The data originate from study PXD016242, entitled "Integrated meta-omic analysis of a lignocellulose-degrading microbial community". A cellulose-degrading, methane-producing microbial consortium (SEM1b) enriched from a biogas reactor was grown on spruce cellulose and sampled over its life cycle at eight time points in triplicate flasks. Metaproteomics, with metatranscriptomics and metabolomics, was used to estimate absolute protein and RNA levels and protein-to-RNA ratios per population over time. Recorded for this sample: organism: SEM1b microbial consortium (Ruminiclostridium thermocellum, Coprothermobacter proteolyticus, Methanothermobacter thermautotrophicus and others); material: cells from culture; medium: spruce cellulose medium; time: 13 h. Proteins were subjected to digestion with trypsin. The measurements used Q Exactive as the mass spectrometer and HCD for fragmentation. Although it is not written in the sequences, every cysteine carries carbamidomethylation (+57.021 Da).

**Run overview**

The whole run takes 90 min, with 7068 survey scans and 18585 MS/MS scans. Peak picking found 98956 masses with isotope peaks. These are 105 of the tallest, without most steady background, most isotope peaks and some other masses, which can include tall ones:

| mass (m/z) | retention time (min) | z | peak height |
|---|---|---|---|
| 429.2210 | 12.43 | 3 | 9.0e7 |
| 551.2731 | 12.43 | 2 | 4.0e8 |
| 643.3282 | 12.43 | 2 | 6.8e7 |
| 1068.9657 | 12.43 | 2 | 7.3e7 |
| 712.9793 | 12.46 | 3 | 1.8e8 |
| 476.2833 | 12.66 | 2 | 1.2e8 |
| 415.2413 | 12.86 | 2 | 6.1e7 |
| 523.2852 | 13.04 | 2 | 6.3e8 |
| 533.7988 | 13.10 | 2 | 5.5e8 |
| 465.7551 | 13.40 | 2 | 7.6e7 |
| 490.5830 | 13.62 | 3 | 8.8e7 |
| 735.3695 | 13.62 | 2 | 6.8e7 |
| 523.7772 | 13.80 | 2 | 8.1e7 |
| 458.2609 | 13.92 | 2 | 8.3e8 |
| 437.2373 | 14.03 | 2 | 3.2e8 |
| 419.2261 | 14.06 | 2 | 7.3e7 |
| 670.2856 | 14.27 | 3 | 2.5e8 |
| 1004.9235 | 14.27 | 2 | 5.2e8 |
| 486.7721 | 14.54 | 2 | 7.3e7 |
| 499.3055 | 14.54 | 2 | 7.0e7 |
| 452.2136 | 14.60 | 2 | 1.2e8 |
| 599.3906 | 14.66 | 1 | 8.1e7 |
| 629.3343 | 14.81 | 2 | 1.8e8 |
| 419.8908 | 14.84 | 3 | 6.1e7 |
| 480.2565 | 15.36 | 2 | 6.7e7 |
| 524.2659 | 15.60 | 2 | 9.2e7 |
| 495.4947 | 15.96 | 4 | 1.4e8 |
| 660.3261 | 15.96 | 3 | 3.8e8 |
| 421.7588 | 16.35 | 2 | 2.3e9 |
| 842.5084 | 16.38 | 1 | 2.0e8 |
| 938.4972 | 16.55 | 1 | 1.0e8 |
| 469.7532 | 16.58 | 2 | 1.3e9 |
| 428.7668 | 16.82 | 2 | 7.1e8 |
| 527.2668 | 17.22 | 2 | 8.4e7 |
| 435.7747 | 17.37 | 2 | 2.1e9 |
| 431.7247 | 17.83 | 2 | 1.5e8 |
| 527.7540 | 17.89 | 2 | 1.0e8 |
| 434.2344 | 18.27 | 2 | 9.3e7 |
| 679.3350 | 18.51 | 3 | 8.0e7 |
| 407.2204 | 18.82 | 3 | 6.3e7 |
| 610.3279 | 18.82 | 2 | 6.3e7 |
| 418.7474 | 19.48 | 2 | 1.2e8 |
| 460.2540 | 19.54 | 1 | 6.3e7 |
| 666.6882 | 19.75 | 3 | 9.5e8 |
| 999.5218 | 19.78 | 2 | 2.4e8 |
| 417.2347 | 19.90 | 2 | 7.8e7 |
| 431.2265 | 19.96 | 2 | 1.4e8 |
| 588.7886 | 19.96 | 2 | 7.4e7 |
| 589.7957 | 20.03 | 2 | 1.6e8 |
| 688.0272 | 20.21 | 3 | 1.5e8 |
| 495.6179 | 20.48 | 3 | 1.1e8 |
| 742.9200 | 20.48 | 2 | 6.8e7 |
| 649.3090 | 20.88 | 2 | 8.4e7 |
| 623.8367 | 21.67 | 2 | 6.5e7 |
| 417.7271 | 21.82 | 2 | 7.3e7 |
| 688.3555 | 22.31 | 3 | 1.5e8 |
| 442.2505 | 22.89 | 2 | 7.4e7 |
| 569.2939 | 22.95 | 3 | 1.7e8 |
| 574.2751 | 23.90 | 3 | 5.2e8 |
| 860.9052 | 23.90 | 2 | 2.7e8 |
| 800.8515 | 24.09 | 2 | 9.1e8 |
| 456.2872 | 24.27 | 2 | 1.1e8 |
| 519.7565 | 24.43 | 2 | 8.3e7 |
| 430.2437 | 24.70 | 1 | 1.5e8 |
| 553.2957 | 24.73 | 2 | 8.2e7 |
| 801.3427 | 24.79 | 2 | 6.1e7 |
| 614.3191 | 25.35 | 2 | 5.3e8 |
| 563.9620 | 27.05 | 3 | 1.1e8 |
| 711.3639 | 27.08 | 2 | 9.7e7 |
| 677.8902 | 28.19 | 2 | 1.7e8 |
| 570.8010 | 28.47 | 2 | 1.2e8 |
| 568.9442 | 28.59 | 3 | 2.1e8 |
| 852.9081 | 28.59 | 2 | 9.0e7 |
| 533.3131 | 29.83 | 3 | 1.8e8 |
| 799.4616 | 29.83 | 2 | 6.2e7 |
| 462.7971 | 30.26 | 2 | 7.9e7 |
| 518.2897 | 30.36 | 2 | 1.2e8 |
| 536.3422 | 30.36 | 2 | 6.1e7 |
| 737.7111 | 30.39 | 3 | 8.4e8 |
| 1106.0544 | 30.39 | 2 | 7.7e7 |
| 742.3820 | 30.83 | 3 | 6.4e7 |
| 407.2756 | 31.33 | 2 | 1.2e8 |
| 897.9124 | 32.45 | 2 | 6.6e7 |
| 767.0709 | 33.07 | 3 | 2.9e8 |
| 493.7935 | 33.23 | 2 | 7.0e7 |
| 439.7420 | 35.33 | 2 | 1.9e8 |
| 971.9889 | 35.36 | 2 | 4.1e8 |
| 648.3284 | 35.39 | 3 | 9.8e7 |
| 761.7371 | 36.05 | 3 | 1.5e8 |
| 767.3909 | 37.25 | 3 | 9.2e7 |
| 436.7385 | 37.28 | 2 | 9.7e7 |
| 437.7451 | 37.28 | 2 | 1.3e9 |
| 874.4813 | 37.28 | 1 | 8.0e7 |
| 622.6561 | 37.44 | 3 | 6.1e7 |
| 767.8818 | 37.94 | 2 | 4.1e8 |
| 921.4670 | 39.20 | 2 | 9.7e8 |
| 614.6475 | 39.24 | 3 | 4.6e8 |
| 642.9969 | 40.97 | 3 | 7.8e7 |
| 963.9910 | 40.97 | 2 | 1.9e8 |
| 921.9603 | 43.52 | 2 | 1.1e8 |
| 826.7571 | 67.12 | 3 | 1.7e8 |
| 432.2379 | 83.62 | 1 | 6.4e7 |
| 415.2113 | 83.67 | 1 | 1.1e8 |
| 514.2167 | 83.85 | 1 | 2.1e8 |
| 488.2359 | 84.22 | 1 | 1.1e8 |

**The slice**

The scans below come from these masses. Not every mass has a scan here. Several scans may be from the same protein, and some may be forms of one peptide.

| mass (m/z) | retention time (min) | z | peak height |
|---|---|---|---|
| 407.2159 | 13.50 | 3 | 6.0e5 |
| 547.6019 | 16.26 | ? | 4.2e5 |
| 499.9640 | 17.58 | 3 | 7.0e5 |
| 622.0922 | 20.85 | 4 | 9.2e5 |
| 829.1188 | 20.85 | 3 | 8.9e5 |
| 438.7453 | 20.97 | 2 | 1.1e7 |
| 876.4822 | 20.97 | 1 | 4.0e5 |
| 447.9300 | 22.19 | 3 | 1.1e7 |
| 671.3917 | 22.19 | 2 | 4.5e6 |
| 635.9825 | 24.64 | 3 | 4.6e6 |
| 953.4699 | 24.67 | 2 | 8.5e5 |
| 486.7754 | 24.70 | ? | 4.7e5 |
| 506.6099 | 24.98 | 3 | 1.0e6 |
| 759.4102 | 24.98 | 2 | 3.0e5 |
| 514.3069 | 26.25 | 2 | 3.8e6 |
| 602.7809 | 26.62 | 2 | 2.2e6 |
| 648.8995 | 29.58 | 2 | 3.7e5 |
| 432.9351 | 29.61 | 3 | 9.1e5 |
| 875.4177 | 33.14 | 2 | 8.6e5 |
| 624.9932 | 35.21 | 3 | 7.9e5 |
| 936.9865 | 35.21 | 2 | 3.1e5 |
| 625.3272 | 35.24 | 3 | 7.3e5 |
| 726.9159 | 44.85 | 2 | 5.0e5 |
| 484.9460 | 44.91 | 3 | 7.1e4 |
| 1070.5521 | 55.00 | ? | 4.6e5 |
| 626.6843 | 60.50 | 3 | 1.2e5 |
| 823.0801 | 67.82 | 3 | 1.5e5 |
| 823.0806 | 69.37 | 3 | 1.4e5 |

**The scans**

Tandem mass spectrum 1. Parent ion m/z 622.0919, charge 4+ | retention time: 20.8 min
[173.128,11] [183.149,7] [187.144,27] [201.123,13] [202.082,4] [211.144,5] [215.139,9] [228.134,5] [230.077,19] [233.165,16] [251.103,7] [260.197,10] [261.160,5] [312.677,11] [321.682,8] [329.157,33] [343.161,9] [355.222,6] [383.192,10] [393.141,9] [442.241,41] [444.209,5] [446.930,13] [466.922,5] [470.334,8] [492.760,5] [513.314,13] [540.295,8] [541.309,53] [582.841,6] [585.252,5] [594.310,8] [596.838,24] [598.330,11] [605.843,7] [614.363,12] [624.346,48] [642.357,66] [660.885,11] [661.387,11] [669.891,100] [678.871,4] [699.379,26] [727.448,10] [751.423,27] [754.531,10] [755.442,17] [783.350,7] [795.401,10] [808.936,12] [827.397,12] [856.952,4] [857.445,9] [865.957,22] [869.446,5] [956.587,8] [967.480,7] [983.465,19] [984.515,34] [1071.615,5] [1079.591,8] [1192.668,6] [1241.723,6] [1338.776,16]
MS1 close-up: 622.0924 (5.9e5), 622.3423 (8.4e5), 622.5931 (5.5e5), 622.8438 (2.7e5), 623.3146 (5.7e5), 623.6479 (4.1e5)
Candidate sequences:
* RGDIVTINDYPGLDSDRKPIIK, 99%
Assignments: internal-VT-CO (173.128) | internal-PI-CO (183.149) | y3++ (187.144) | internal-VT (201.123) | internal-ND-CO (202.082) | internal-PI (211.144) | internal-TI (215.139) | internal-IN (228.134) | internal-ND (230.077) | y2+ (260.197) | b6-H2O++ (312.677) | b6++ (321.682) | b3+ (329.157) | internal-IND (343.161) | internal-PGLD (383.192) | internal-NDY (393.141) | b4+ (442.241) | internal-TIND (444.209) | y12+++ (446.930) | y4+ (470.334) | b9++ (492.760) | a5+ (513.314) | b5+ (541.309) | internal-PGLDSD (585.252) | a6+ (614.363) | b6-H2O+ (624.346) | b6+ (642.357) | y12-H2O++ (660.885) | y12-H2O++ isotope (661.387) | y12++ (669.891) | a7+ (727.448) | y13++ (751.423) | y6+ (754.531) | b7+ (755.442) | y14++ (808.936) | y15-H2O++ (856.952) | y15-NH3++ (857.445) | y15++ (865.957) | y8+ (956.587) | b9-NH3+ (967.480) | b9+ (984.515) | y9+ (1071.615) | y11+ (1241.723) | y12+ (1338.776)

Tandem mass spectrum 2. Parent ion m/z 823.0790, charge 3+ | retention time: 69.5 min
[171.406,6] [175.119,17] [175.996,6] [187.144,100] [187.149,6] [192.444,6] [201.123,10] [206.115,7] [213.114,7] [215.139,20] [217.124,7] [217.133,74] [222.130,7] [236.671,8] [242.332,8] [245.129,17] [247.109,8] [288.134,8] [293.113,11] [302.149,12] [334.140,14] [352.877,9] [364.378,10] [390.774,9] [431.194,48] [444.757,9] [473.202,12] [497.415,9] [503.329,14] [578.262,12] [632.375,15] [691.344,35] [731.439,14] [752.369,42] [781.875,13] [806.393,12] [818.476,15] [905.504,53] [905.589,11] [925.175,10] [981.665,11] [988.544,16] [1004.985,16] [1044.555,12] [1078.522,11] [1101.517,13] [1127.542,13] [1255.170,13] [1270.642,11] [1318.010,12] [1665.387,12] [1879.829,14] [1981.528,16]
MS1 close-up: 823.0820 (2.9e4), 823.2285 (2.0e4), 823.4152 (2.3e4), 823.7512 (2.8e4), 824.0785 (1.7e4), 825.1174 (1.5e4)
Candidate sequences:
* TLPFGEFLYEAFM(+15.99)SSVESLKR, 99%
Assignments: y1+ (175.119) | a2+ (187.144) | b2+ (215.139) | internal-PFG (302.149) | internal-FGE (334.140) | internal-PFGE (431.194) | y4+ (503.329) | internal-PFGEF (578.262) | y5+ (632.375) | y12-H2O++ (691.344) | y6+ (731.439) | y13++ (781.875) | y7+ (818.476) | y8+ (905.504) | y9-CH4SO+ (988.544) | y17++ (1004.985) | y18++ (1078.522) | y11+ (1270.642)

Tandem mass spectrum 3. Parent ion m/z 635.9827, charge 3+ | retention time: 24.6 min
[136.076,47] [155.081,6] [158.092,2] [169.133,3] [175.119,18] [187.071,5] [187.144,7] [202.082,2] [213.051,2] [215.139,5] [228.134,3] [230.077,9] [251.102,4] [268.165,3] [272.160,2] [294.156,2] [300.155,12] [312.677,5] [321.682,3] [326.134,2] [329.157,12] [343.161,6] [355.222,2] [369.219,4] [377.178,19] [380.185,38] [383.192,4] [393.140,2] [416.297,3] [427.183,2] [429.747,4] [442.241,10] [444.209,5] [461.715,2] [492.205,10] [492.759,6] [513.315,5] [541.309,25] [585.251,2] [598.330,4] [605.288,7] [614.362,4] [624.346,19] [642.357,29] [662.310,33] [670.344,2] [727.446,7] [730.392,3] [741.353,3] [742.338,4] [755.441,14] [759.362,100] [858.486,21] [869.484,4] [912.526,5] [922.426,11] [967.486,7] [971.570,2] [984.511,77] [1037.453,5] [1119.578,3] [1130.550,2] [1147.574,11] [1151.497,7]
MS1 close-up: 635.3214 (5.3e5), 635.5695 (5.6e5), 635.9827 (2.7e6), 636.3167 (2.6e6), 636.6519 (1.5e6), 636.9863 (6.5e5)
Compared with scan 1, this peptide measures about 579.41 Da lighter. The peaks in common include that scan's b3+, b4+, b5+, b6+, b6++, b7+, b9+ and b9++. Moved by the same mass: that scan's y6+ to 175.119 (y1+ here), y8+ to 377.178 (y3+ here), y9+ to 492.205 (y4+ here), y11+ to 662.310 (y6+ here), y12+ to 759.362 (y7+ here).
Candidate sequences:
* RGDIVTINDYPGLDSDR, 99%
Assignments: imm(Y) (136.076) | internal-PG (155.081) | y1-NH3+ (158.092) | y1+ (175.119) | internal-TI-CO (187.144) | internal-ND-CO (202.082) | internal-TI (215.139) | internal-IN (228.134) | internal-ND (230.077) | internal-PGL (268.165) | b6-H2O++ (312.677) | b6++ (321.682) | b3+ (329.157) | internal-IND (343.161) | b7-H2O++ (369.219) | y3+ (377.178) | y7++ (380.185) | internal-PGLD (383.192) | internal-NDY (393.140) | b4+ (442.241) | internal-TIND (444.209) | y8++ (461.715) | y4+ (492.205) | b9++ (492.759) | a5+ (513.315) | b5+ (541.309) | internal-PGLDSD (585.251) | y5+ (605.288) | a6+ (614.362) | b6-H2O+ (624.346) | b6+ (642.357) | y6+ (662.310) | a7+ (727.446) | y7-H2O+ (741.353) | y7-NH3+ (742.338) | b7+ (755.441) | y7+ (759.362) | b8+ (869.484) | y8+ (922.426) | b9-NH3+ (967.486) | b9+ (984.511) | y9+ (1037.453) | a10+ (1119.578) | b10-NH3+ (1130.550) | b10+ (1147.574) | y10+ (1151.497)

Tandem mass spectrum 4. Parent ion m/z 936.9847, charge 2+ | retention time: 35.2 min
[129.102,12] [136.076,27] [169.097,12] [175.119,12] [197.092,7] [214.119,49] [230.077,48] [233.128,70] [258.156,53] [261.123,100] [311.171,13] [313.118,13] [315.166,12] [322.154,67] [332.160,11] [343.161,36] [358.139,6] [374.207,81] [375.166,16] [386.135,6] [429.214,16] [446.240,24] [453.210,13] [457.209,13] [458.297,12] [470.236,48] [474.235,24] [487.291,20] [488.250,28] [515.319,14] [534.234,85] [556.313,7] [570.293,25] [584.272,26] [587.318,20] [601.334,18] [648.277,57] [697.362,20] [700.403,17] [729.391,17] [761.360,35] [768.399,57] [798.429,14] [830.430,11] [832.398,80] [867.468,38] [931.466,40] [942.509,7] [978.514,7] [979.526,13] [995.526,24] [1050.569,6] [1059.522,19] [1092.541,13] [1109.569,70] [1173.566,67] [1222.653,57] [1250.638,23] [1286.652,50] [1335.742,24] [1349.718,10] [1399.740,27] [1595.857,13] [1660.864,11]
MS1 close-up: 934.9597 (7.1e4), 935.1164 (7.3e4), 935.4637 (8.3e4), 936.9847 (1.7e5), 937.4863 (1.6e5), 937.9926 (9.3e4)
Candidate sequences:
* VNPYLLNQVALNPDM(+15.99)R, 99%
Assignments: imm(Y) (136.076) | y1+ (175.119) | b2-NH3+ (197.092) | b2+ (214.119) | internal-PY-CO (233.128) | y2-CH4SO+ (258.156) | internal-PY (261.123) | b3+ (311.171) | y2+ (322.154) | internal-PYL (374.207) | internal-NPY (375.166) | a4+ (446.240) | b4-NH3+ (457.209) | y4-CH4SO+ (470.236) | b4+ (474.235) | internal-PYLL (487.291) | internal-NPYL (488.250) | y4+ (534.234) | b5-NH3+ (570.293) | b5+ (587.318) | internal-PYLLN (601.334) | y5+ (648.277) | y6-CH4SO+ (697.362) | b6+ (700.403) | internal-PYLLNQ (729.391) | y6+ (761.360) | y7-CH4SO+ (768.399) | y14-CH4SO++ (798.429) | y14++ (830.430) | y7+ (832.398) | y8-CH4SO+ (867.468) | y8+ (931.466) | b8+ (942.509) | y9-CH4SO+ (995.526) | y9+ (1059.522) | y10-CH4SO+ (1109.569) | y10+ (1173.566) | y11-CH4SO+ (1222.653) | y11+ (1286.652) | y12-CH4SO+ (1335.742) | y12+ (1399.740) | y14-CH4SO+ (1595.857)

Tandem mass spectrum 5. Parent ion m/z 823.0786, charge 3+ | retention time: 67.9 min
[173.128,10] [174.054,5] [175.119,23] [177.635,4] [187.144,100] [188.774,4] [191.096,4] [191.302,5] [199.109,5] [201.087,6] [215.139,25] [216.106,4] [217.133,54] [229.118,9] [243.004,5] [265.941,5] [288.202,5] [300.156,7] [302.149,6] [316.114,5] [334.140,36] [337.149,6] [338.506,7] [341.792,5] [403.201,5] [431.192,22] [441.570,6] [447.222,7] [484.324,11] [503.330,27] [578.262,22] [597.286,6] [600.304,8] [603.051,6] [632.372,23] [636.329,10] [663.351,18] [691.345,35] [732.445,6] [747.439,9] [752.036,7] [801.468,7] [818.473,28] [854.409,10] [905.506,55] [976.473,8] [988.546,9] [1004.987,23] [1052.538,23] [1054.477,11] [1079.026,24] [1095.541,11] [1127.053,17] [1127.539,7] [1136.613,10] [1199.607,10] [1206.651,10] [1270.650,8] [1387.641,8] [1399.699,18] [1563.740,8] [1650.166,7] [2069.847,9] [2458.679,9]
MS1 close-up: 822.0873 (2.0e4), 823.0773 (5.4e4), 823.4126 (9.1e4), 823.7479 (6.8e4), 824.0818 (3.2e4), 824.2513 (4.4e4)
The same precursor as scan 2, but 2 min earlier. Shared peaks include that scan's b2+, y1+, y4+, y5+, y7+, y8+, y11+ and y17++.
Candidate sequences:
* TLPFGEFLYEAFM(+15.99)SSVESLKR, 98%
Assignments: y1+ (175.119) | a2+ (187.144) | internal-EA (201.087) | b2+ (215.139) | internal-VE (229.118) | internal-PFG (302.149) | internal-FGE (334.140) | internal-PFGE (431.192) | internal-GEFL (447.222) | y4+ (503.330) | internal-PFGEF (578.262) | y10++ (600.304) | y5+ (632.372) | y12-H2O++ (691.345) | y7+ (818.473) | y8+ (905.506) | y16++ (976.473) | y9-CH4SO+ (988.546) | y17++ (1004.987) | y9+ (1052.538) | y19++ (1127.053) | y10+ (1199.607) | y11-CH4SO+ (1206.651) | y11+ (1270.650) | y12+ (1399.699)

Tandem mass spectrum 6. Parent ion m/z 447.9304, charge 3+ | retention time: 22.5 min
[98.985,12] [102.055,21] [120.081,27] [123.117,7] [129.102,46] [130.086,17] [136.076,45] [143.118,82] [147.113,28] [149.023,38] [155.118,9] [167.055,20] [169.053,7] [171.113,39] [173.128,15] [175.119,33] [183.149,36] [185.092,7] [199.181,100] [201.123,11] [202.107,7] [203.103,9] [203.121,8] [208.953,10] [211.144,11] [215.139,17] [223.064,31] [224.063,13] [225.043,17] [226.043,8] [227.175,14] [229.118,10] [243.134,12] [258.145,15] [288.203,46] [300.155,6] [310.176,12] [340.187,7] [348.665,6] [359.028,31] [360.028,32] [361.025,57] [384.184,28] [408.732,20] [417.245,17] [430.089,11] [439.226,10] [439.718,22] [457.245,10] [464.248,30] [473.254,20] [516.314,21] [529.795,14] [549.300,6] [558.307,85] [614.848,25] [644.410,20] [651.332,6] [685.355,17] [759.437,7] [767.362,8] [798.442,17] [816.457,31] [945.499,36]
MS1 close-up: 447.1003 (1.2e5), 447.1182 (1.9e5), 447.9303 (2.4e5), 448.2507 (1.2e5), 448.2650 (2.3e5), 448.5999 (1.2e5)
Candidate sequences:
* IIGLEGDKVEIR, 99%
Assignments: imm(E) (102.055) | y1+ (175.119) | a2+ (199.181) | b2+ (227.175) | y2+ (288.203) | internal-GLE (300.155) | y7++ (408.732) | y3+ (417.245) | y8-H2O++ (464.248) | y8++ (473.254) | y4+ (516.314) | y9++ (529.795) | y10-H2O++ (549.300) | y10++ (558.307) | y11++ (614.848) | y5+ (644.410) | y6+ (759.437) | y7-H2O+ (798.442) | y7+ (816.457) | y8+ (945.499)

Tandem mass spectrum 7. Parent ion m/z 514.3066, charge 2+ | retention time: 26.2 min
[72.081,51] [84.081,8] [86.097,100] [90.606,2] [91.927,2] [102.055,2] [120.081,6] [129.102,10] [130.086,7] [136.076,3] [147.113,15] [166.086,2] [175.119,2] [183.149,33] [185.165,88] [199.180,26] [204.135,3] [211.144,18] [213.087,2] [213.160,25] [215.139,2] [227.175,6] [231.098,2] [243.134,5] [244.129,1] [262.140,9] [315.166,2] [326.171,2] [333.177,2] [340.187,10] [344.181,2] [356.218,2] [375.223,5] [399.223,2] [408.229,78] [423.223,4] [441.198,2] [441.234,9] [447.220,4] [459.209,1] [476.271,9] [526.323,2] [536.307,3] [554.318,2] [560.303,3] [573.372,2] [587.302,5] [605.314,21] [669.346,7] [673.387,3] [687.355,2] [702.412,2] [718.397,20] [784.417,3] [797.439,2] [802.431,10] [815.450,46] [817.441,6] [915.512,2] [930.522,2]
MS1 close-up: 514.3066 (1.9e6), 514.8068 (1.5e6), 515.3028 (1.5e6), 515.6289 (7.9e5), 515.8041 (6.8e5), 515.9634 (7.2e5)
Candidate sequences:
* VLPLETIDK, 99%
Assignments: imm(V) (72.081) | imm(K-NH3) (84.081) | imm(L/I) (86.097) | imm(E) (102.055) | y1-H2O+ (129.102) | y1-NH3+ (130.086) | y1+ (147.113) | internal-LP-CO (183.149) | a2+ (185.165) | internal-LP (211.144) | internal-ET-H2O (213.087) | b2+ (213.160) | internal-TI (215.139) | internal-ET (231.098) | internal-LE (243.134) | y2-H2O+ (244.129) | y2+ (262.140) | internal-LET-H2O (326.171) | internal-PLE (340.187) | internal-LET (344.181) | y3+ (375.223) | y7-H2O++ (399.223) | y7++ (408.229) | internal-PLET (441.234) | internal-ETID (459.209) | y4+ (476.271) | internal-PLETI (554.318) | y5-H2O+ (587.302) | y5+ (605.314) | internal-PLETID (669.346) | y6+ (718.397) | y7-H2O+ (797.439) | y7+ (815.450)
Probable second peptide in the scan: VLDELTLAR (2+), giving y1+ (175.119) | y5+ (573.372) | y6+ (702.412) | y7+ (817.441) | y8+ (930.522)

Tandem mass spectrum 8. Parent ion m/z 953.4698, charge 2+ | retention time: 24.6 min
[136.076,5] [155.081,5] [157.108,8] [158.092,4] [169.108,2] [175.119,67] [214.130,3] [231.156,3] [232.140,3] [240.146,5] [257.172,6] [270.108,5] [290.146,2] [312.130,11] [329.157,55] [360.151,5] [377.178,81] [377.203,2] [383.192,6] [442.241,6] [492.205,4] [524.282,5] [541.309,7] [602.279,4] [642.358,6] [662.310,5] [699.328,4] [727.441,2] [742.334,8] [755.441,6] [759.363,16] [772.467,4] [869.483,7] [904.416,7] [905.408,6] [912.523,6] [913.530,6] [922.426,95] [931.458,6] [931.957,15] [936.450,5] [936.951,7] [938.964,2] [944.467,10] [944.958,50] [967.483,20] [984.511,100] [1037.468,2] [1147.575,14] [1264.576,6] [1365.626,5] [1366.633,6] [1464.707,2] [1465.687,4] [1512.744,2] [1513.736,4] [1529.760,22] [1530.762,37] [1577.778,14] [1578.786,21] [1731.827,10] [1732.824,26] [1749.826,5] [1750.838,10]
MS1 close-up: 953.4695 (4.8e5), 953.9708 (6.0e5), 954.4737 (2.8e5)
Same neutral mass as scan 3, in a different charge state and at about the same time. Shared peaks include scan 3's b9+, b10+, y1+, y3+, y4+, y6+, y7+ and y8+.
Candidate sequences:
* RGDIVTINDYPGLDSDR, 99%
Assignments: imm(Y) (136.076) | internal-PG (155.081) | y1-H2O+ (157.108) | y1-NH3+ (158.092) | y1+ (175.119) | b2+ (214.130) | y2+ (290.146) | b3-NH3+ (312.130) | b3+ (329.157) | y3-NH3+ (360.151) | y3+ (377.178) | internal-PGLD (383.192) | b4+ (442.241) | y4+ (492.205) | b5-NH3+ (524.282) | b5+ (541.309) | b6+ (642.358) | y6+ (662.310) | a7+ (727.441) | y7-NH3+ (742.334) | b7+ (755.441) | y7+ (759.363) | b8+ (869.483) | y8-H2O+ (904.416) | y8-NH3+ (905.408) | y8+ (922.426) | parent-H2O++ (944.467) | parent-NH3++ (944.958) | b9-NH3+ (967.483) | b9+ (984.511) | b10+ (1147.575) | y11+ (1264.576) | y12+ (1365.626) | y12+ isotope (1366.633) | y13+ (1464.707) | b14-NH3+ (1512.744) | b14-NH3+ isotope (1513.736) | b14+ (1529.760) | b14+ isotope (1530.762) | y14+ (1577.778) | y14+ isotope (1578.786) | b16+ (1731.827) | y16+ (1749.826) | y16+ isotope (1750.838)

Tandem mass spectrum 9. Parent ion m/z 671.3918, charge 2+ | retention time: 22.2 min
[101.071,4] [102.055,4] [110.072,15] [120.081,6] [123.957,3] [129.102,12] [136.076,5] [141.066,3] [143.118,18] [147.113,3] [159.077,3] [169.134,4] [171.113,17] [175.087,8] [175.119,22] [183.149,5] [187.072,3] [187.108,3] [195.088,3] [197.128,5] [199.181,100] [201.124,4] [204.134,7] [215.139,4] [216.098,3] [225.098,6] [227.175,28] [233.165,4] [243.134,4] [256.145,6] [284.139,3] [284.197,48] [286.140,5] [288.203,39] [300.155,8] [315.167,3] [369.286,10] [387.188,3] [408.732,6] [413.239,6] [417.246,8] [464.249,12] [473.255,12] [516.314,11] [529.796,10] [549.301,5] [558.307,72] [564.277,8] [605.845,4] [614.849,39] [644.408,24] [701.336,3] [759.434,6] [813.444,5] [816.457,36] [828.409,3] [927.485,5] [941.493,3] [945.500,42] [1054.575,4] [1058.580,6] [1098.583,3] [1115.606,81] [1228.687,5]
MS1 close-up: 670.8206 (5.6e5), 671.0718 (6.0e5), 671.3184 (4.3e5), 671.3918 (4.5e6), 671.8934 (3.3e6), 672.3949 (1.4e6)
The same neutral mass as scan 6, at another charge and at about the same time. Shared peaks include scan 6's y6+, y7+, y7++, y8+, y8++, y9++, y10++ and y11++.
Candidate sequences:
* IIGLEGDKVEIR, 99%
Assignments: imm(E) (102.055) | internal-IG-CO (143.118) | internal-EG-CO (159.077) | internal-IG (171.113) | y1+ (175.119) | internal-EG (187.072) | a2+ (199.181) | internal-LE-CO (215.139) | b2+ (227.175) | internal-LE (243.134) | b3+ (284.197) | y2+ (288.203) | internal-GLE (300.155) | y7++ (408.732) | internal-IGLE (413.239) | y3+ (417.246) | y8-H2O++ (464.249) | y8++ (473.255) | y4+ (516.314) | y9++ (529.796) | y10-H2O++ (549.301) | y10++ (558.307) | y11-H2O++ (605.845) | y11++ (614.849) | y5+ (644.408) | y6+ (759.434) | y7+ (816.457) | y8-H2O+ (927.485) | y8+ (945.500) | b10+ (1054.575) | y9+ (1058.580) | y10-NH3+ (1098.583) | y10+ (1115.606) | y11+ (1228.687)

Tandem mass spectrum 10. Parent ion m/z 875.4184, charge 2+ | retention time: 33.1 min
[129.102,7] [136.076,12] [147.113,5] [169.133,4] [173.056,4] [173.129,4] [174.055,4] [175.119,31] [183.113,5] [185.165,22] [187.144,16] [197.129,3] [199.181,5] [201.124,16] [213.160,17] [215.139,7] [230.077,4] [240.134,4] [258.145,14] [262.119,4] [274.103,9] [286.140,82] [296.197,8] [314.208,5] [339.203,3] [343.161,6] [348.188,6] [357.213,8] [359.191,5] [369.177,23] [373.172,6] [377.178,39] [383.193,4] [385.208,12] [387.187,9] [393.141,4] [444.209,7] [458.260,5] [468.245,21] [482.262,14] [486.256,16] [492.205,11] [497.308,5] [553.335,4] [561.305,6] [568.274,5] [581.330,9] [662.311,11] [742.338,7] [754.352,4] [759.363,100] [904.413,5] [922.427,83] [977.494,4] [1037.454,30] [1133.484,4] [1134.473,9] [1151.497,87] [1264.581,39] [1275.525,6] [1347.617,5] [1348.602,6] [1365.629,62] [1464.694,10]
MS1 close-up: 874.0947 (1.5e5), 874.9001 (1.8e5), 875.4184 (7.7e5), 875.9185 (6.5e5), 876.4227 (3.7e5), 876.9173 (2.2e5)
Compared with scan 8, this peptide measures about 156.10 Da lighter. Shared peaks include scan 8's y3+, y4+, y6+, y7+, y8+, y11+, y12+ and y13+. Shifted by that mass: scan 8's b3+ to 173.056 (b2+ here), b4+ to 286.140 (b3+ here), b5+ to 385.208 (b4+ here), b6+ to 486.256 (b5+ here).
Candidate sequences:
* GDIVTINDYPGLDSDR, 99%
Assignments: imm(Y) (136.076) | b2+ (173.056) | internal-VT-CO (173.129) | y1+ (175.119) | internal-VT-H2O (183.113) | internal-IV-CO (185.165) | internal-TI-CO (187.144) | internal-TI-H2O (197.129) | internal-VT (201.124) | internal-IV (213.160) | internal-TI (215.139) | internal-ND (230.077) | a3+ (258.145) | b3+ (286.140) | internal-IVT-H2O (296.197) | internal-IVT (314.208) | internal-IND (343.161) | a4+ (357.213) | internal-GLDS (373.172) | y3+ (377.178) | internal-PGLD (383.193) | b4+ (385.208) | internal-NDY (393.141) | internal-TIND (444.209) | a5+ (458.260) | b5-H2O+ (468.245) | b5+ (486.256) | y4+ (492.205) | b6-H2O+ (581.330) | y6+ (662.311) | y7-NH3+ (742.338) | y7+ (759.363) | y8-H2O+ (904.413) | y8+ (922.427) | y9+ (1037.454) | y10-H2O+ (1133.484) | y10-NH3+ (1134.473) | y10+ (1151.497) | y11+ (1264.581) | y12-H2O+ (1347.617) | y12-NH3+ (1348.602) | y12+ (1365.629) | y13+ (1464.694)

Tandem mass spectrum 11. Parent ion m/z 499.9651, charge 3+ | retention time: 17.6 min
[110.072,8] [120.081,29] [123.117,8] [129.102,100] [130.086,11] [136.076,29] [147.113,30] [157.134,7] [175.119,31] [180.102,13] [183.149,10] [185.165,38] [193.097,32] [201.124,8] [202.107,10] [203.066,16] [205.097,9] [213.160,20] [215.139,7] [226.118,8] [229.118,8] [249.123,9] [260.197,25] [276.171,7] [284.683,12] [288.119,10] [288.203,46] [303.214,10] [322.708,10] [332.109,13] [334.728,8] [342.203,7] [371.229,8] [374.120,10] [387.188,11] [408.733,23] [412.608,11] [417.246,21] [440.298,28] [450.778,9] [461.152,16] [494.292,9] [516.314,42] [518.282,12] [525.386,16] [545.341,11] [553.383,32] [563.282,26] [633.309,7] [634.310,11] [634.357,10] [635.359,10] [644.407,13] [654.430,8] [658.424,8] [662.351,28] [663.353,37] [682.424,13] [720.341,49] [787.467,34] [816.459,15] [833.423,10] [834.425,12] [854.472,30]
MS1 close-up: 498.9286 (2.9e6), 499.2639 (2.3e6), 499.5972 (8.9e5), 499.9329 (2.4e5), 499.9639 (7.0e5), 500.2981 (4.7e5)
Compared with scan 6, this peptide measures about 156.10 Da heavier. The peaks in common include scan 6's y1+, y2+, y3+, y4+, y5+, y7+ and y7++.
Candidate sequences:
* RIIGLEGDKVEIR, 99%
Assignments: y1+ (175.119) | y2+ (288.203) | y5++ (322.708) | internal-VEI (342.203) | y7++ (408.733) | y3+ (417.246) | b4+ (440.298) | parent-NH3+++ (494.292) | y4+ (516.314) | a5+ (525.386) | b5+ (553.383) | y5+ (644.407) | a6+ (654.430) | b6+ (682.424) | y7+ (816.459) | b8+ (854.472)

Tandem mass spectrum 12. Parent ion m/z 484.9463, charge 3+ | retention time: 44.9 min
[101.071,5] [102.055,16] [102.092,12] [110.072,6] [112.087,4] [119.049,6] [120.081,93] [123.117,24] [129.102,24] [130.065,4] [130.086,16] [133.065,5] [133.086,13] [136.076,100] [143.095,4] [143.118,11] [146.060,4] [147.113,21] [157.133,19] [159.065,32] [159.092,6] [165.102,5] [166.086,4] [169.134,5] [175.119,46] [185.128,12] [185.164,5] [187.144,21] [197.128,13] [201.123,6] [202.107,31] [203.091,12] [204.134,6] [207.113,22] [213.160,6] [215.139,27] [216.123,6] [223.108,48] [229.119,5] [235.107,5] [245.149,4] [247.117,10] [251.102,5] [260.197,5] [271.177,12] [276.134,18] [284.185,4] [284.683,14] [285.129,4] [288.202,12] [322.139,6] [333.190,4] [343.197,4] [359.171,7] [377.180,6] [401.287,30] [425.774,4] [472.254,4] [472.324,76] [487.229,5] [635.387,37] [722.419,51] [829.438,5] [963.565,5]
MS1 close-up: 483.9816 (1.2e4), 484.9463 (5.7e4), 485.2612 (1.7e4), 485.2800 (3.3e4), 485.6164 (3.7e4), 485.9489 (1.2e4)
Candidate sequences:
* FQTIAGISYALLR, 99%
Assignments: imm(Q) (101.071) | imm(R-NH3) (112.087) | imm(F) (120.081) | imm(Y) (136.076) | internal-IA-CO (157.133) | y1+ (175.119) | internal-IA (185.128) | internal-TI-CO (187.144) | internal-TI-H2O (197.128) | internal-IS (201.123) | internal-YA-CO (207.113) | internal-TI (215.139) | internal-SY-CO (223.108) | internal-YA (235.107) | internal-SY (251.102) | y2-NH3+ (271.177) | b2+ (276.134) | y2+ (288.202) | internal-SYA (322.139) | internal-QTI (343.197) | b3-H2O+ (359.171) | b3+ (377.180) | y3+ (401.287) | b4-H2O+ (472.254) | y4+ (472.324) | y5+ (635.387) | y6+ (722.419) | y9+ (963.565)

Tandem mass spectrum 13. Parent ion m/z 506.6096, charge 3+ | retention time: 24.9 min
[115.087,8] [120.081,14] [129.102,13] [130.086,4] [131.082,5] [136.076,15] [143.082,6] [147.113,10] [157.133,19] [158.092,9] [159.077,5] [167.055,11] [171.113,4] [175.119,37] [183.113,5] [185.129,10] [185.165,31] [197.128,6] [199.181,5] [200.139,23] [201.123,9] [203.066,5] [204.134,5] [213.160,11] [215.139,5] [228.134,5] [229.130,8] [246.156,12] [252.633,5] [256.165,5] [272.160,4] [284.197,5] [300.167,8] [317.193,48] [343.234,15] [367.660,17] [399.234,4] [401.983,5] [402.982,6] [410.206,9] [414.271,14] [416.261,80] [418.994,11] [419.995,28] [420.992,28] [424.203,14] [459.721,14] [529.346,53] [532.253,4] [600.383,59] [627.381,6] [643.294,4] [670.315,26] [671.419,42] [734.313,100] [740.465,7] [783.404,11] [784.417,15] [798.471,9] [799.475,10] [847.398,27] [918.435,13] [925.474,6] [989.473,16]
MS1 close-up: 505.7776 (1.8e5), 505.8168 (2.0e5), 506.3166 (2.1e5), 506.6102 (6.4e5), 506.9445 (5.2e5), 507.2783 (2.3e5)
Candidate sequences:
* M(+15.99)REVSDIAALVAAR, 99%
Assignments: internal-AA-CO (115.087) | internal-AA (143.082) | internal-IA-CO (157.133) | y1-NH3+ (158.092) | internal-VA (171.113) | y1+ (175.119) | internal-IA (185.129) | internal-LV-CO (185.165) | internal-SD (203.066) | internal-LV (213.160) | y2-NH3+ (229.130) | y2+ (246.156) | internal-IAA (256.165) | internal-ALV (284.197) | y3-NH3+ (300.167) | y3+ (317.193) | b6++ (367.660) | y4-NH3+ (399.234) | y4+ (416.261) | b7++ (424.203) | b8++ (459.721) | y5+ (529.346) | b4+ (532.253) | y6+ (600.383) | b6-CH4SO+ (670.315) | y7+ (671.419) | b6+ (734.313) | b7-CH4SO+ (783.404) | b7+ (847.398) | b8+ (918.435) | b9-CH4SO+ (925.474) | b9+ (989.473)

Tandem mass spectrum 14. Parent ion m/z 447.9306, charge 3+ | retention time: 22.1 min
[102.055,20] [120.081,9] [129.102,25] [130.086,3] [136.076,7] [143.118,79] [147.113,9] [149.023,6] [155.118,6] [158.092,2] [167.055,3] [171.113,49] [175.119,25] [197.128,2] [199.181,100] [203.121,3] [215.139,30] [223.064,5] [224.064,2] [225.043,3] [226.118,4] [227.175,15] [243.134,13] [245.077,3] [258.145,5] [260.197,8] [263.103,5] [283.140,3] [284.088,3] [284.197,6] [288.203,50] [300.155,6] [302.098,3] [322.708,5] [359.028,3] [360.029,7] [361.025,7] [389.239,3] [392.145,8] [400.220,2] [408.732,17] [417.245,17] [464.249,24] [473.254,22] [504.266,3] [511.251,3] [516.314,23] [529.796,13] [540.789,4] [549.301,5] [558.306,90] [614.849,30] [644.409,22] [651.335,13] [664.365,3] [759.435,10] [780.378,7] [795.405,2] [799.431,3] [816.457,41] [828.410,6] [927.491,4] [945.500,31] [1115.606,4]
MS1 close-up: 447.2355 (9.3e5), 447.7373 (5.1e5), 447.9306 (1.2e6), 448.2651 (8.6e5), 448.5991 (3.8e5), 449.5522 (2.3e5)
The same precursor as scan 6 and at about the same time. Shared peaks include that scan's y6+, y7+, y7++, y8+, y8++, y9++, y10++ and y11++.
Candidate sequences:
* IIGLEGDKVEIR, 99%
Assignments: imm(E) (102.055) | internal-IG-CO (143.118) | y1-NH3+ (158.092) | internal-IG (171.113) | y1+ (175.119) | a2+ (199.181) | internal-LE-CO (215.139) | b2+ (227.175) | internal-LE (243.134) | internal-EGD-H2O (284.088) | b3+ (284.197) | y2+ (288.203) | internal-GLE (300.155) | internal-EGD (302.098) | y5++ (322.708) | y3-NH3+ (400.220) | y7++ (408.732) | y3+ (417.245) | y8-H2O++ (464.249) | y8++ (473.254) | y4+ (516.314) | y9++ (529.796) | y10-H2O++ (549.301) | y10++ (558.306) | y11++ (614.849) | y5+ (644.409) | y6+ (759.435) | y7-NH3+ (799.431) | y7+ (816.457) | y8-H2O+ (927.491) | y8+ (945.500) | y10+ (1115.606)

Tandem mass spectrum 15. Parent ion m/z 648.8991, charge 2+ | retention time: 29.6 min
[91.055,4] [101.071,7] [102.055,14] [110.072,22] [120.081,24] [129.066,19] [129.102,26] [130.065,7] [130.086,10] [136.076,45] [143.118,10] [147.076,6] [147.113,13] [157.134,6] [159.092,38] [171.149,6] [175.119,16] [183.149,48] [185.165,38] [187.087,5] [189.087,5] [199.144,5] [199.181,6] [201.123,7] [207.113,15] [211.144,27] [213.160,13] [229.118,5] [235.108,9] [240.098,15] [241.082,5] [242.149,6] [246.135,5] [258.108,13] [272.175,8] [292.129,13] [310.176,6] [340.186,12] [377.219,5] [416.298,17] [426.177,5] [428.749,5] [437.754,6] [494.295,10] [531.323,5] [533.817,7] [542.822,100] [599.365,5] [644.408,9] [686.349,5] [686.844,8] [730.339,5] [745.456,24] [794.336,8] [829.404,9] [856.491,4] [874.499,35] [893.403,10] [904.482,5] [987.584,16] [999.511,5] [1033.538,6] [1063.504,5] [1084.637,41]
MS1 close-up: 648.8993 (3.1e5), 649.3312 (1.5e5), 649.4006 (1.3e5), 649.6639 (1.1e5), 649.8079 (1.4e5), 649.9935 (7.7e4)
Against scan 7, this peptide measures about 269.18 Da heavier. The peaks in common include scan 7's b2+. Shifted by that mass: that scan's y1+ to 416.298 (y3+ here), y2+ to 531.323 (y4+ here), y3+ to 644.408 (y5+ here), y4+ to 745.456 (y6+ here), y5+ to 874.499 (y7+ here).
Candidate sequences:
* VLPLETIDKLR, 99%
Assignments: imm(E) (102.055) | y1+ (175.119) | a2+ (185.165) | b2+ (213.160) | internal-PLE (340.186) | y3+ (416.298) | y7-H2O++ (428.749) | y7++ (437.754) | y8++ (494.295) | y4+ (531.323) | y9-H2O++ (533.817) | y9++ (542.822) | y10++ (599.365) | y5+ (644.408) | y6+ (745.456) | y7-H2O+ (856.491) | y7+ (874.499) | y8+ (987.584) | y9+ (1084.637)

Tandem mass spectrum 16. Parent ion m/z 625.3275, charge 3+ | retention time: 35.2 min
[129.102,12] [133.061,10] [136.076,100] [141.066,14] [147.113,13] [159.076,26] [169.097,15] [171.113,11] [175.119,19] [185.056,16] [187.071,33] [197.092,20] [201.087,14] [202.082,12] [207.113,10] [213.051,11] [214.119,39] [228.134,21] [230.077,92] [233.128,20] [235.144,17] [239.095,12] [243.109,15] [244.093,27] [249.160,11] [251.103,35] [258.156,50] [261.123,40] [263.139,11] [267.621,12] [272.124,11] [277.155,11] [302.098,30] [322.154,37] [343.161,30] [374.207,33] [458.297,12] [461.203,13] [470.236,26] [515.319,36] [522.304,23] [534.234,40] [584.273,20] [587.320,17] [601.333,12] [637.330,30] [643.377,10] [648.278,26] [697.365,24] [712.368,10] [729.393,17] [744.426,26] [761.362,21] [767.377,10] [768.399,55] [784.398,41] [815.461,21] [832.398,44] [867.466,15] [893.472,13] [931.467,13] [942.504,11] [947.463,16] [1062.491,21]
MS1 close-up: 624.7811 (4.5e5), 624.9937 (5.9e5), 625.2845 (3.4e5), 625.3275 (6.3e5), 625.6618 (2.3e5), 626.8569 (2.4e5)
Candidate sequences:
* VNPYLLNQVALNPDM(+15.99)R at M+1, 99%
Assignments: imm(Y) (136.076) | y1+ (175.119) | b2-NH3+ (197.092) | b2+ (214.119) | y2-CH4SO+ (258.156) | y4++ (267.621) | y2+ (322.154) | internal-PYL (374.207) | y4-CH4SO+ (470.236) | y4+ (534.234) | b5+ (587.320) | internal-PYLLN (601.333) | y5+ (648.278) | y6-CH4SO+ (697.365) | internal-PYLLNQ (729.393) | y6+ (761.362) | y7-CH4SO+ (768.399) | y7+ (832.398) | y8-CH4SO+ (867.466) | y8+ (931.467) | b8+ (942.504)

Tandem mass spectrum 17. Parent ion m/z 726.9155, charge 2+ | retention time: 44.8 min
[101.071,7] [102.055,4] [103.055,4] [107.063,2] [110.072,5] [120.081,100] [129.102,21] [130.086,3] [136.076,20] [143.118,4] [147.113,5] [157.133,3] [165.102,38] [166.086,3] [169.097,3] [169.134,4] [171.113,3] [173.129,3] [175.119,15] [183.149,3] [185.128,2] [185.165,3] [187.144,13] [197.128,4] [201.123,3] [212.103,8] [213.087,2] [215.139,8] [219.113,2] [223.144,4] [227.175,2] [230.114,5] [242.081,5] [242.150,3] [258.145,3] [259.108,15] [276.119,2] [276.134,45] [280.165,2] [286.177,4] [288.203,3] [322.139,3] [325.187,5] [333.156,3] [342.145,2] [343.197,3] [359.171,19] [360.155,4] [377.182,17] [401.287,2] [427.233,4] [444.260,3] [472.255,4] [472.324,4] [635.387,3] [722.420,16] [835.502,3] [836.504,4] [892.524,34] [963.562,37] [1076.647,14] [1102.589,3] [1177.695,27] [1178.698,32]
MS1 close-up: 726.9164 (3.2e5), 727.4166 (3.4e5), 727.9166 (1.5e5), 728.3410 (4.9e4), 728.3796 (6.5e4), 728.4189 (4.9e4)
Same neutral mass as scan 12, at another charge and at about the same time. Recurring here: scan 12's b3+, y1+, y2+, y3+, y4+, y5+, y6+ and y9+.
Candidate sequences:
* FQTIAGISYALLR, 99%
Assignments: imm(Q) (101.071) | imm(F) (120.081) | imm(Y) (136.076) | internal-GI-CO (143.118) | internal-IA-CO (157.133) | internal-GI (171.113) | internal-IS-CO (173.129) | y1+ (175.119) | internal-IA (185.128) | internal-TI-CO (187.144) | internal-TI-H2O (197.128) | internal-IS (201.123) | internal-QT-H2O (212.103) | internal-TI (215.139) | internal-LL (227.175) | internal-QT (230.114) | internal-IAG (242.150) | internal-GIS (258.145) | b2-NH3+ (259.108) | b2+ (276.134) | internal-TIA (286.177) | y2+ (288.203) | internal-SYA (322.139) | internal-QTI-H2O (325.187) | internal-QTI (343.197) | b3-H2O+ (359.171) | b3-NH3+ (360.155) | b3+ (377.182) | y3+ (401.287) | b4-H2O+ (472.255) | y4+ (472.324) | y5+ (635.387) | y6+ (722.420) | y7+ (835.502) | y8+ (892.524) | y9+ (963.562) | y10+ (1076.647) | y11+ (1177.695) | y11+ isotope (1178.698)

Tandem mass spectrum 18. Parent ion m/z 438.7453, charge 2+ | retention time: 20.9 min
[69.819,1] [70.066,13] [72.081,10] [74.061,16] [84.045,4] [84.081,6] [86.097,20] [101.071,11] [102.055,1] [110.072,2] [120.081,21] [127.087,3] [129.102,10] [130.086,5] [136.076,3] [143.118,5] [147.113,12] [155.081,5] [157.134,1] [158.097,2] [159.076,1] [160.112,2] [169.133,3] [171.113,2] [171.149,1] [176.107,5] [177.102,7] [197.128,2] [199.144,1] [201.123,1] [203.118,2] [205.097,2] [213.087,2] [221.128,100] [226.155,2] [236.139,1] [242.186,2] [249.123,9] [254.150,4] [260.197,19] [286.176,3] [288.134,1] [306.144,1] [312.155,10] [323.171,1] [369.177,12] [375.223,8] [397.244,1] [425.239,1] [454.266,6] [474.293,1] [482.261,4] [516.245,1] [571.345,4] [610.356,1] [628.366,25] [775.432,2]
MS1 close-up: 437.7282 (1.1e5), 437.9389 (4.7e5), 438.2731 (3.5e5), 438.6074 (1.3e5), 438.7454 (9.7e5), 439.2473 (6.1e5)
Candidate sequences:
* TFGPVDIK, 99%
Assignments: imm(P) (70.066) | imm(V) (72.081) | a1+ (74.061) | imm(K-NH3) (84.081) | imm(L/I) (86.097) | imm(F) (120.081) | internal-GP-CO (127.087) | y1-H2O+ (129.102) | y1-NH3+ (130.086) | y1+ (147.113) | internal-GP (155.081) | internal-PV-CO (169.133) | internal-FG-CO (177.102) | internal-PV (197.128) | internal-FG (205.097) | a2+ (221.128) | y2-H2O+ (242.186) | b2+ (249.123) | internal-GPV (254.150) | y2+ (260.197) | y5++ (286.176) | b3-H2O+ (288.134) | b3+ (306.144) | internal-PVD (312.155) | internal-GPVD (369.177) | y3+ (375.223) | internal-PVDI (425.239) | y4+ (474.293) | y5+ (571.345) | y6-H2O+ (610.356) | y6+ (628.366) | y7+ (775.432)

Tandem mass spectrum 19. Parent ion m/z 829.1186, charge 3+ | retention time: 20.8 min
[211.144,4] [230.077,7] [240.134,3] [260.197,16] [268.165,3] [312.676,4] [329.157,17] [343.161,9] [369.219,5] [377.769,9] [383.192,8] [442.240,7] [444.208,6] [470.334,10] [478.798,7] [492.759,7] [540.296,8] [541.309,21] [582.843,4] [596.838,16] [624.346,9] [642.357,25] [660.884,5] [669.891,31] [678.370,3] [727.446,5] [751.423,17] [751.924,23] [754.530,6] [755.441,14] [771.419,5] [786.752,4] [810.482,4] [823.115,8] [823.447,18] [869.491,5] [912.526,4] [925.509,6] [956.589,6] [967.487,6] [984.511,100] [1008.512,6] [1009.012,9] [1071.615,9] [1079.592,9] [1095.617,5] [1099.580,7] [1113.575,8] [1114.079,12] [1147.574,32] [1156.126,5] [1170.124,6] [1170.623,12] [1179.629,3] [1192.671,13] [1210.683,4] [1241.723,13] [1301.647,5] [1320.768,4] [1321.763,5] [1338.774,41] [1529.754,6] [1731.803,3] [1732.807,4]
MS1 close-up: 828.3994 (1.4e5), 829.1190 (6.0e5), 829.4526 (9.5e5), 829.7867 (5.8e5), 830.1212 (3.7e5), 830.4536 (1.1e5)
Same neutral mass as scan 1, at another charge and at about the same time. The peaks in common include scan 1's y4+, y6+, y8+, y9+, y11+, y12+, y12++ and y13++.
Candidate sequences:
* RGDIVTINDYPGLDSDRKPIIK, 99%
Assignments: internal-PI (211.144) | internal-ND (230.077) | y2+ (260.197) | internal-PGL (268.165) | b6-H2O++ (312.676) | b3+ (329.157) | internal-IND (343.161) | b7-H2O++ (369.219) | y6++ (377.769) | internal-PGLD (383.192) | b4+ (442.240) | internal-TIND (444.208) | y4+ (470.334) | y8++ (478.798) | b9++ (492.759) | b5+ (541.309) | b6-H2O+ (624.346) | b6+ (642.357) | y12-H2O++ (660.884) | y12++ (669.891) | a7+ (727.446) | y13++ (751.423) | y13++ isotope (751.924) | y6+ (754.530) | b7+ (755.441) | parent-H2O+++ (823.115) | parent-NH3+++ (823.447) | b8+ (869.491) | y8+ (956.589) | b9-NH3+ (967.487) | b9+ (984.511) | b18++ (1008.512) | b18++ isotope (1009.012) | y9+ (1071.615) | b20++ (1113.575) | b20++ isotope (1114.079) | b10+ (1147.574) | y21-H2O++ (1156.126) | b21++ (1170.124) | b21++ isotope (1170.623) | y11+ (1241.723) | b12+ (1301.647) | y12-H2O+ (1320.768) | y12-H2O+ isotope (1321.763) | y12+ (1338.774) | b14+ (1529.754)

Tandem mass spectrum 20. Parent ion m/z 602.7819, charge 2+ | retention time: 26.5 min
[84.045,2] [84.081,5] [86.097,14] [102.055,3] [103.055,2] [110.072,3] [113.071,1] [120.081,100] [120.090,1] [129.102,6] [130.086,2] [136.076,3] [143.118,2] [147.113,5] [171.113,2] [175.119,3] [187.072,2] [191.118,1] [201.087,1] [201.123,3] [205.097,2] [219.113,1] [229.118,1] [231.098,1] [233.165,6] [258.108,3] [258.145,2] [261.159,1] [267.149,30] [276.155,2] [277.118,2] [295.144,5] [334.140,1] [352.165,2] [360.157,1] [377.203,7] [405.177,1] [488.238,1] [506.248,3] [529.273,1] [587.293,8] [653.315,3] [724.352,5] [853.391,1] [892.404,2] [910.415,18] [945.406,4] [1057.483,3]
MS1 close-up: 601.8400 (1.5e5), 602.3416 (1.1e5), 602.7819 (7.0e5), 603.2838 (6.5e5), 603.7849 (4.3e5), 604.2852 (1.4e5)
Candidate sequences:
* FFGEAFETEK, 99%
Assignments: imm(E-H2O) (84.045) | imm(K-NH3) (84.081) | imm(E) (102.055) | imm(F) (120.081) | y1-H2O+ (129.102) | y1-NH3+ (130.086) | y1+ (147.113) | internal-GE (187.072) | internal-AF-CO (191.118) | internal-EA (201.087) | internal-FG (205.097) | internal-AF (219.113) | internal-ET (231.098) | internal-GEA (258.108) | y2-H2O+ (258.145) | a2+ (267.149) | y2+ (276.155) | internal-FE (277.118) | b2+ (295.144) | internal-FGE (334.140) | b3+ (352.165) | y3+ (377.203) | internal-FGEA (405.177) | y4-H2O+ (488.238) | y4+ (506.248) | y5+ (653.315) | y6+ (724.352) | y7+ (853.391) | y8-H2O+ (892.404) | y8+ (910.415) | y9+ (1057.483)

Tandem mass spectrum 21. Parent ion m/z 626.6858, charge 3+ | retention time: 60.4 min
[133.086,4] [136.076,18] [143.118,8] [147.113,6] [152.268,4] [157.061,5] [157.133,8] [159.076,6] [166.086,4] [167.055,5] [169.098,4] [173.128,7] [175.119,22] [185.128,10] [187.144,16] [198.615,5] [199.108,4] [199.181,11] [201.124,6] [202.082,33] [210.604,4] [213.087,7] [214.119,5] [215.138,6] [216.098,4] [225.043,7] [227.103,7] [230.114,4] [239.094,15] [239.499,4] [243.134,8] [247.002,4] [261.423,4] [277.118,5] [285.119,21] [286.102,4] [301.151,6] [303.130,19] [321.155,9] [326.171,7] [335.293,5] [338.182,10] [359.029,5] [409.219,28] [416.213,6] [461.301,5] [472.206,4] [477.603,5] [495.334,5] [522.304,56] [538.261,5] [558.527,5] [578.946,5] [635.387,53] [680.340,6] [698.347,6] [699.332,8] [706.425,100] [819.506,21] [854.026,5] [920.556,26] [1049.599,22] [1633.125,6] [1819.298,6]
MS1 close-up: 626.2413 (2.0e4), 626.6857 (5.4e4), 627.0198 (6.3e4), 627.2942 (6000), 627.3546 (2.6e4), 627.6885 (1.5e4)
Candidate sequences: no peptide assigned

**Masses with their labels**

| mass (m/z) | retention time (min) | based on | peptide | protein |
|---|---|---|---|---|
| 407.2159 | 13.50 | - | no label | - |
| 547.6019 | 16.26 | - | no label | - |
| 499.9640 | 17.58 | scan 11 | RIIGLEGDKVEIR | Signal peptidase I (A3DF33) |
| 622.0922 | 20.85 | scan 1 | RGDIVTINDYPGLDSDRKPIIK | Signal peptidase I (A3DF33) |
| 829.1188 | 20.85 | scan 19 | RGDIVTINDYPGLDSDRKPIIK | Signal peptidase I (A3DF33) |
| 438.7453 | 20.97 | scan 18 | TFGPVDIK | Signal peptidase I (A3DF33) |
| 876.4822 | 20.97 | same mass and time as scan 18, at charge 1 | TFGPVDIK | Signal peptidase I (A3DF33) |
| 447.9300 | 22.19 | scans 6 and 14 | IIGLEGDKVEIR | Signal peptidase I (A3DF33) |
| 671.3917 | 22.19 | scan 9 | IIGLEGDKVEIR | Signal peptidase I (A3DF33) |
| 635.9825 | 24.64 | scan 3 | RGDIVTINDYPGLDSDR | Signal peptidase I (A3DF33) |
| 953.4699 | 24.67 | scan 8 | RGDIVTINDYPGLDSDR | Signal peptidase I (A3DF33) |
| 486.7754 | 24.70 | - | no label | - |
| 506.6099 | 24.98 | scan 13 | M(+15.99)REVSDIAALVAAR | Uncharacterized protein (B5Y8B3) |
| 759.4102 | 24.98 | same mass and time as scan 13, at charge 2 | M(+15.99)REVSDIAALVAAR | Uncharacterized protein (B5Y8B3) |
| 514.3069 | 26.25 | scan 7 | VLPLETIDK | Uncharacterized protein (B5Y8B3) |
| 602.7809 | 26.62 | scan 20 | FFGEAFETEK | Uncharacterized protein (B5Y8B3) |
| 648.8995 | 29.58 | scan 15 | VLPLETIDKLR | Uncharacterized protein (B5Y8B3) |
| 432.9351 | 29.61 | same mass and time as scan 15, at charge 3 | VLPLETIDKLR | Uncharacterized protein (B5Y8B3) |
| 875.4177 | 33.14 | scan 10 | GDIVTINDYPGLDSDR | Signal peptidase I (A3DF33) |
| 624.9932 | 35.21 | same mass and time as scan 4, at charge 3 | VNPYLLNQVALNPDM(+15.99)R | Uncharacterized protein (B5Y8B3) |
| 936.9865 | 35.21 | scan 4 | VNPYLLNQVALNPDM(+15.99)R | Uncharacterized protein (B5Y8B3) |
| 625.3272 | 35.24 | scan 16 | VNPYLLNQVALNPDM(+15.99)R at M+1 | Uncharacterized protein (B5Y8B3) |
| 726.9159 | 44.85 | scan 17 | FQTIAGISYALLR | Uncharacterized protein (B5Y8B3) |
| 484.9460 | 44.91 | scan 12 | FQTIAGISYALLR | Uncharacterized protein (B5Y8B3) |
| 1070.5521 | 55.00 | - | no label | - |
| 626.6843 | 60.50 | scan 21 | no label | - |
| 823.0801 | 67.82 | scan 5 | TLPFGEFLYEAFM(+15.99)SSVESLKR | Uncharacterized protein (B5Y8B3) |
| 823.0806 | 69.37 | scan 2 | TLPFGEFLYEAFM(+15.99)SSVESLKR | Uncharacterized protein (B5Y8B3) |

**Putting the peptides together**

- Scans 1, 3, 6, 8, 9, 10, 11, 14, 18 and 19: 6 peptides of Signal peptidase I (Cthe_1330, A3DF33, Acetivibrio thermocellus). These scans cover residues 56-90 and 147-154 of its 174 residues.
- Scans 2, 4, 5, 7, 12, 13, 15, 16, 17 and 20: 7 peptides of Uncharacterized protein (COPRO5265_0662, B5Y8B3, Coprothermobacter proteolyticus). These scans cover residues 1-14, 18-44, 90-99, 102-122 and 158-170 of its 172 residues.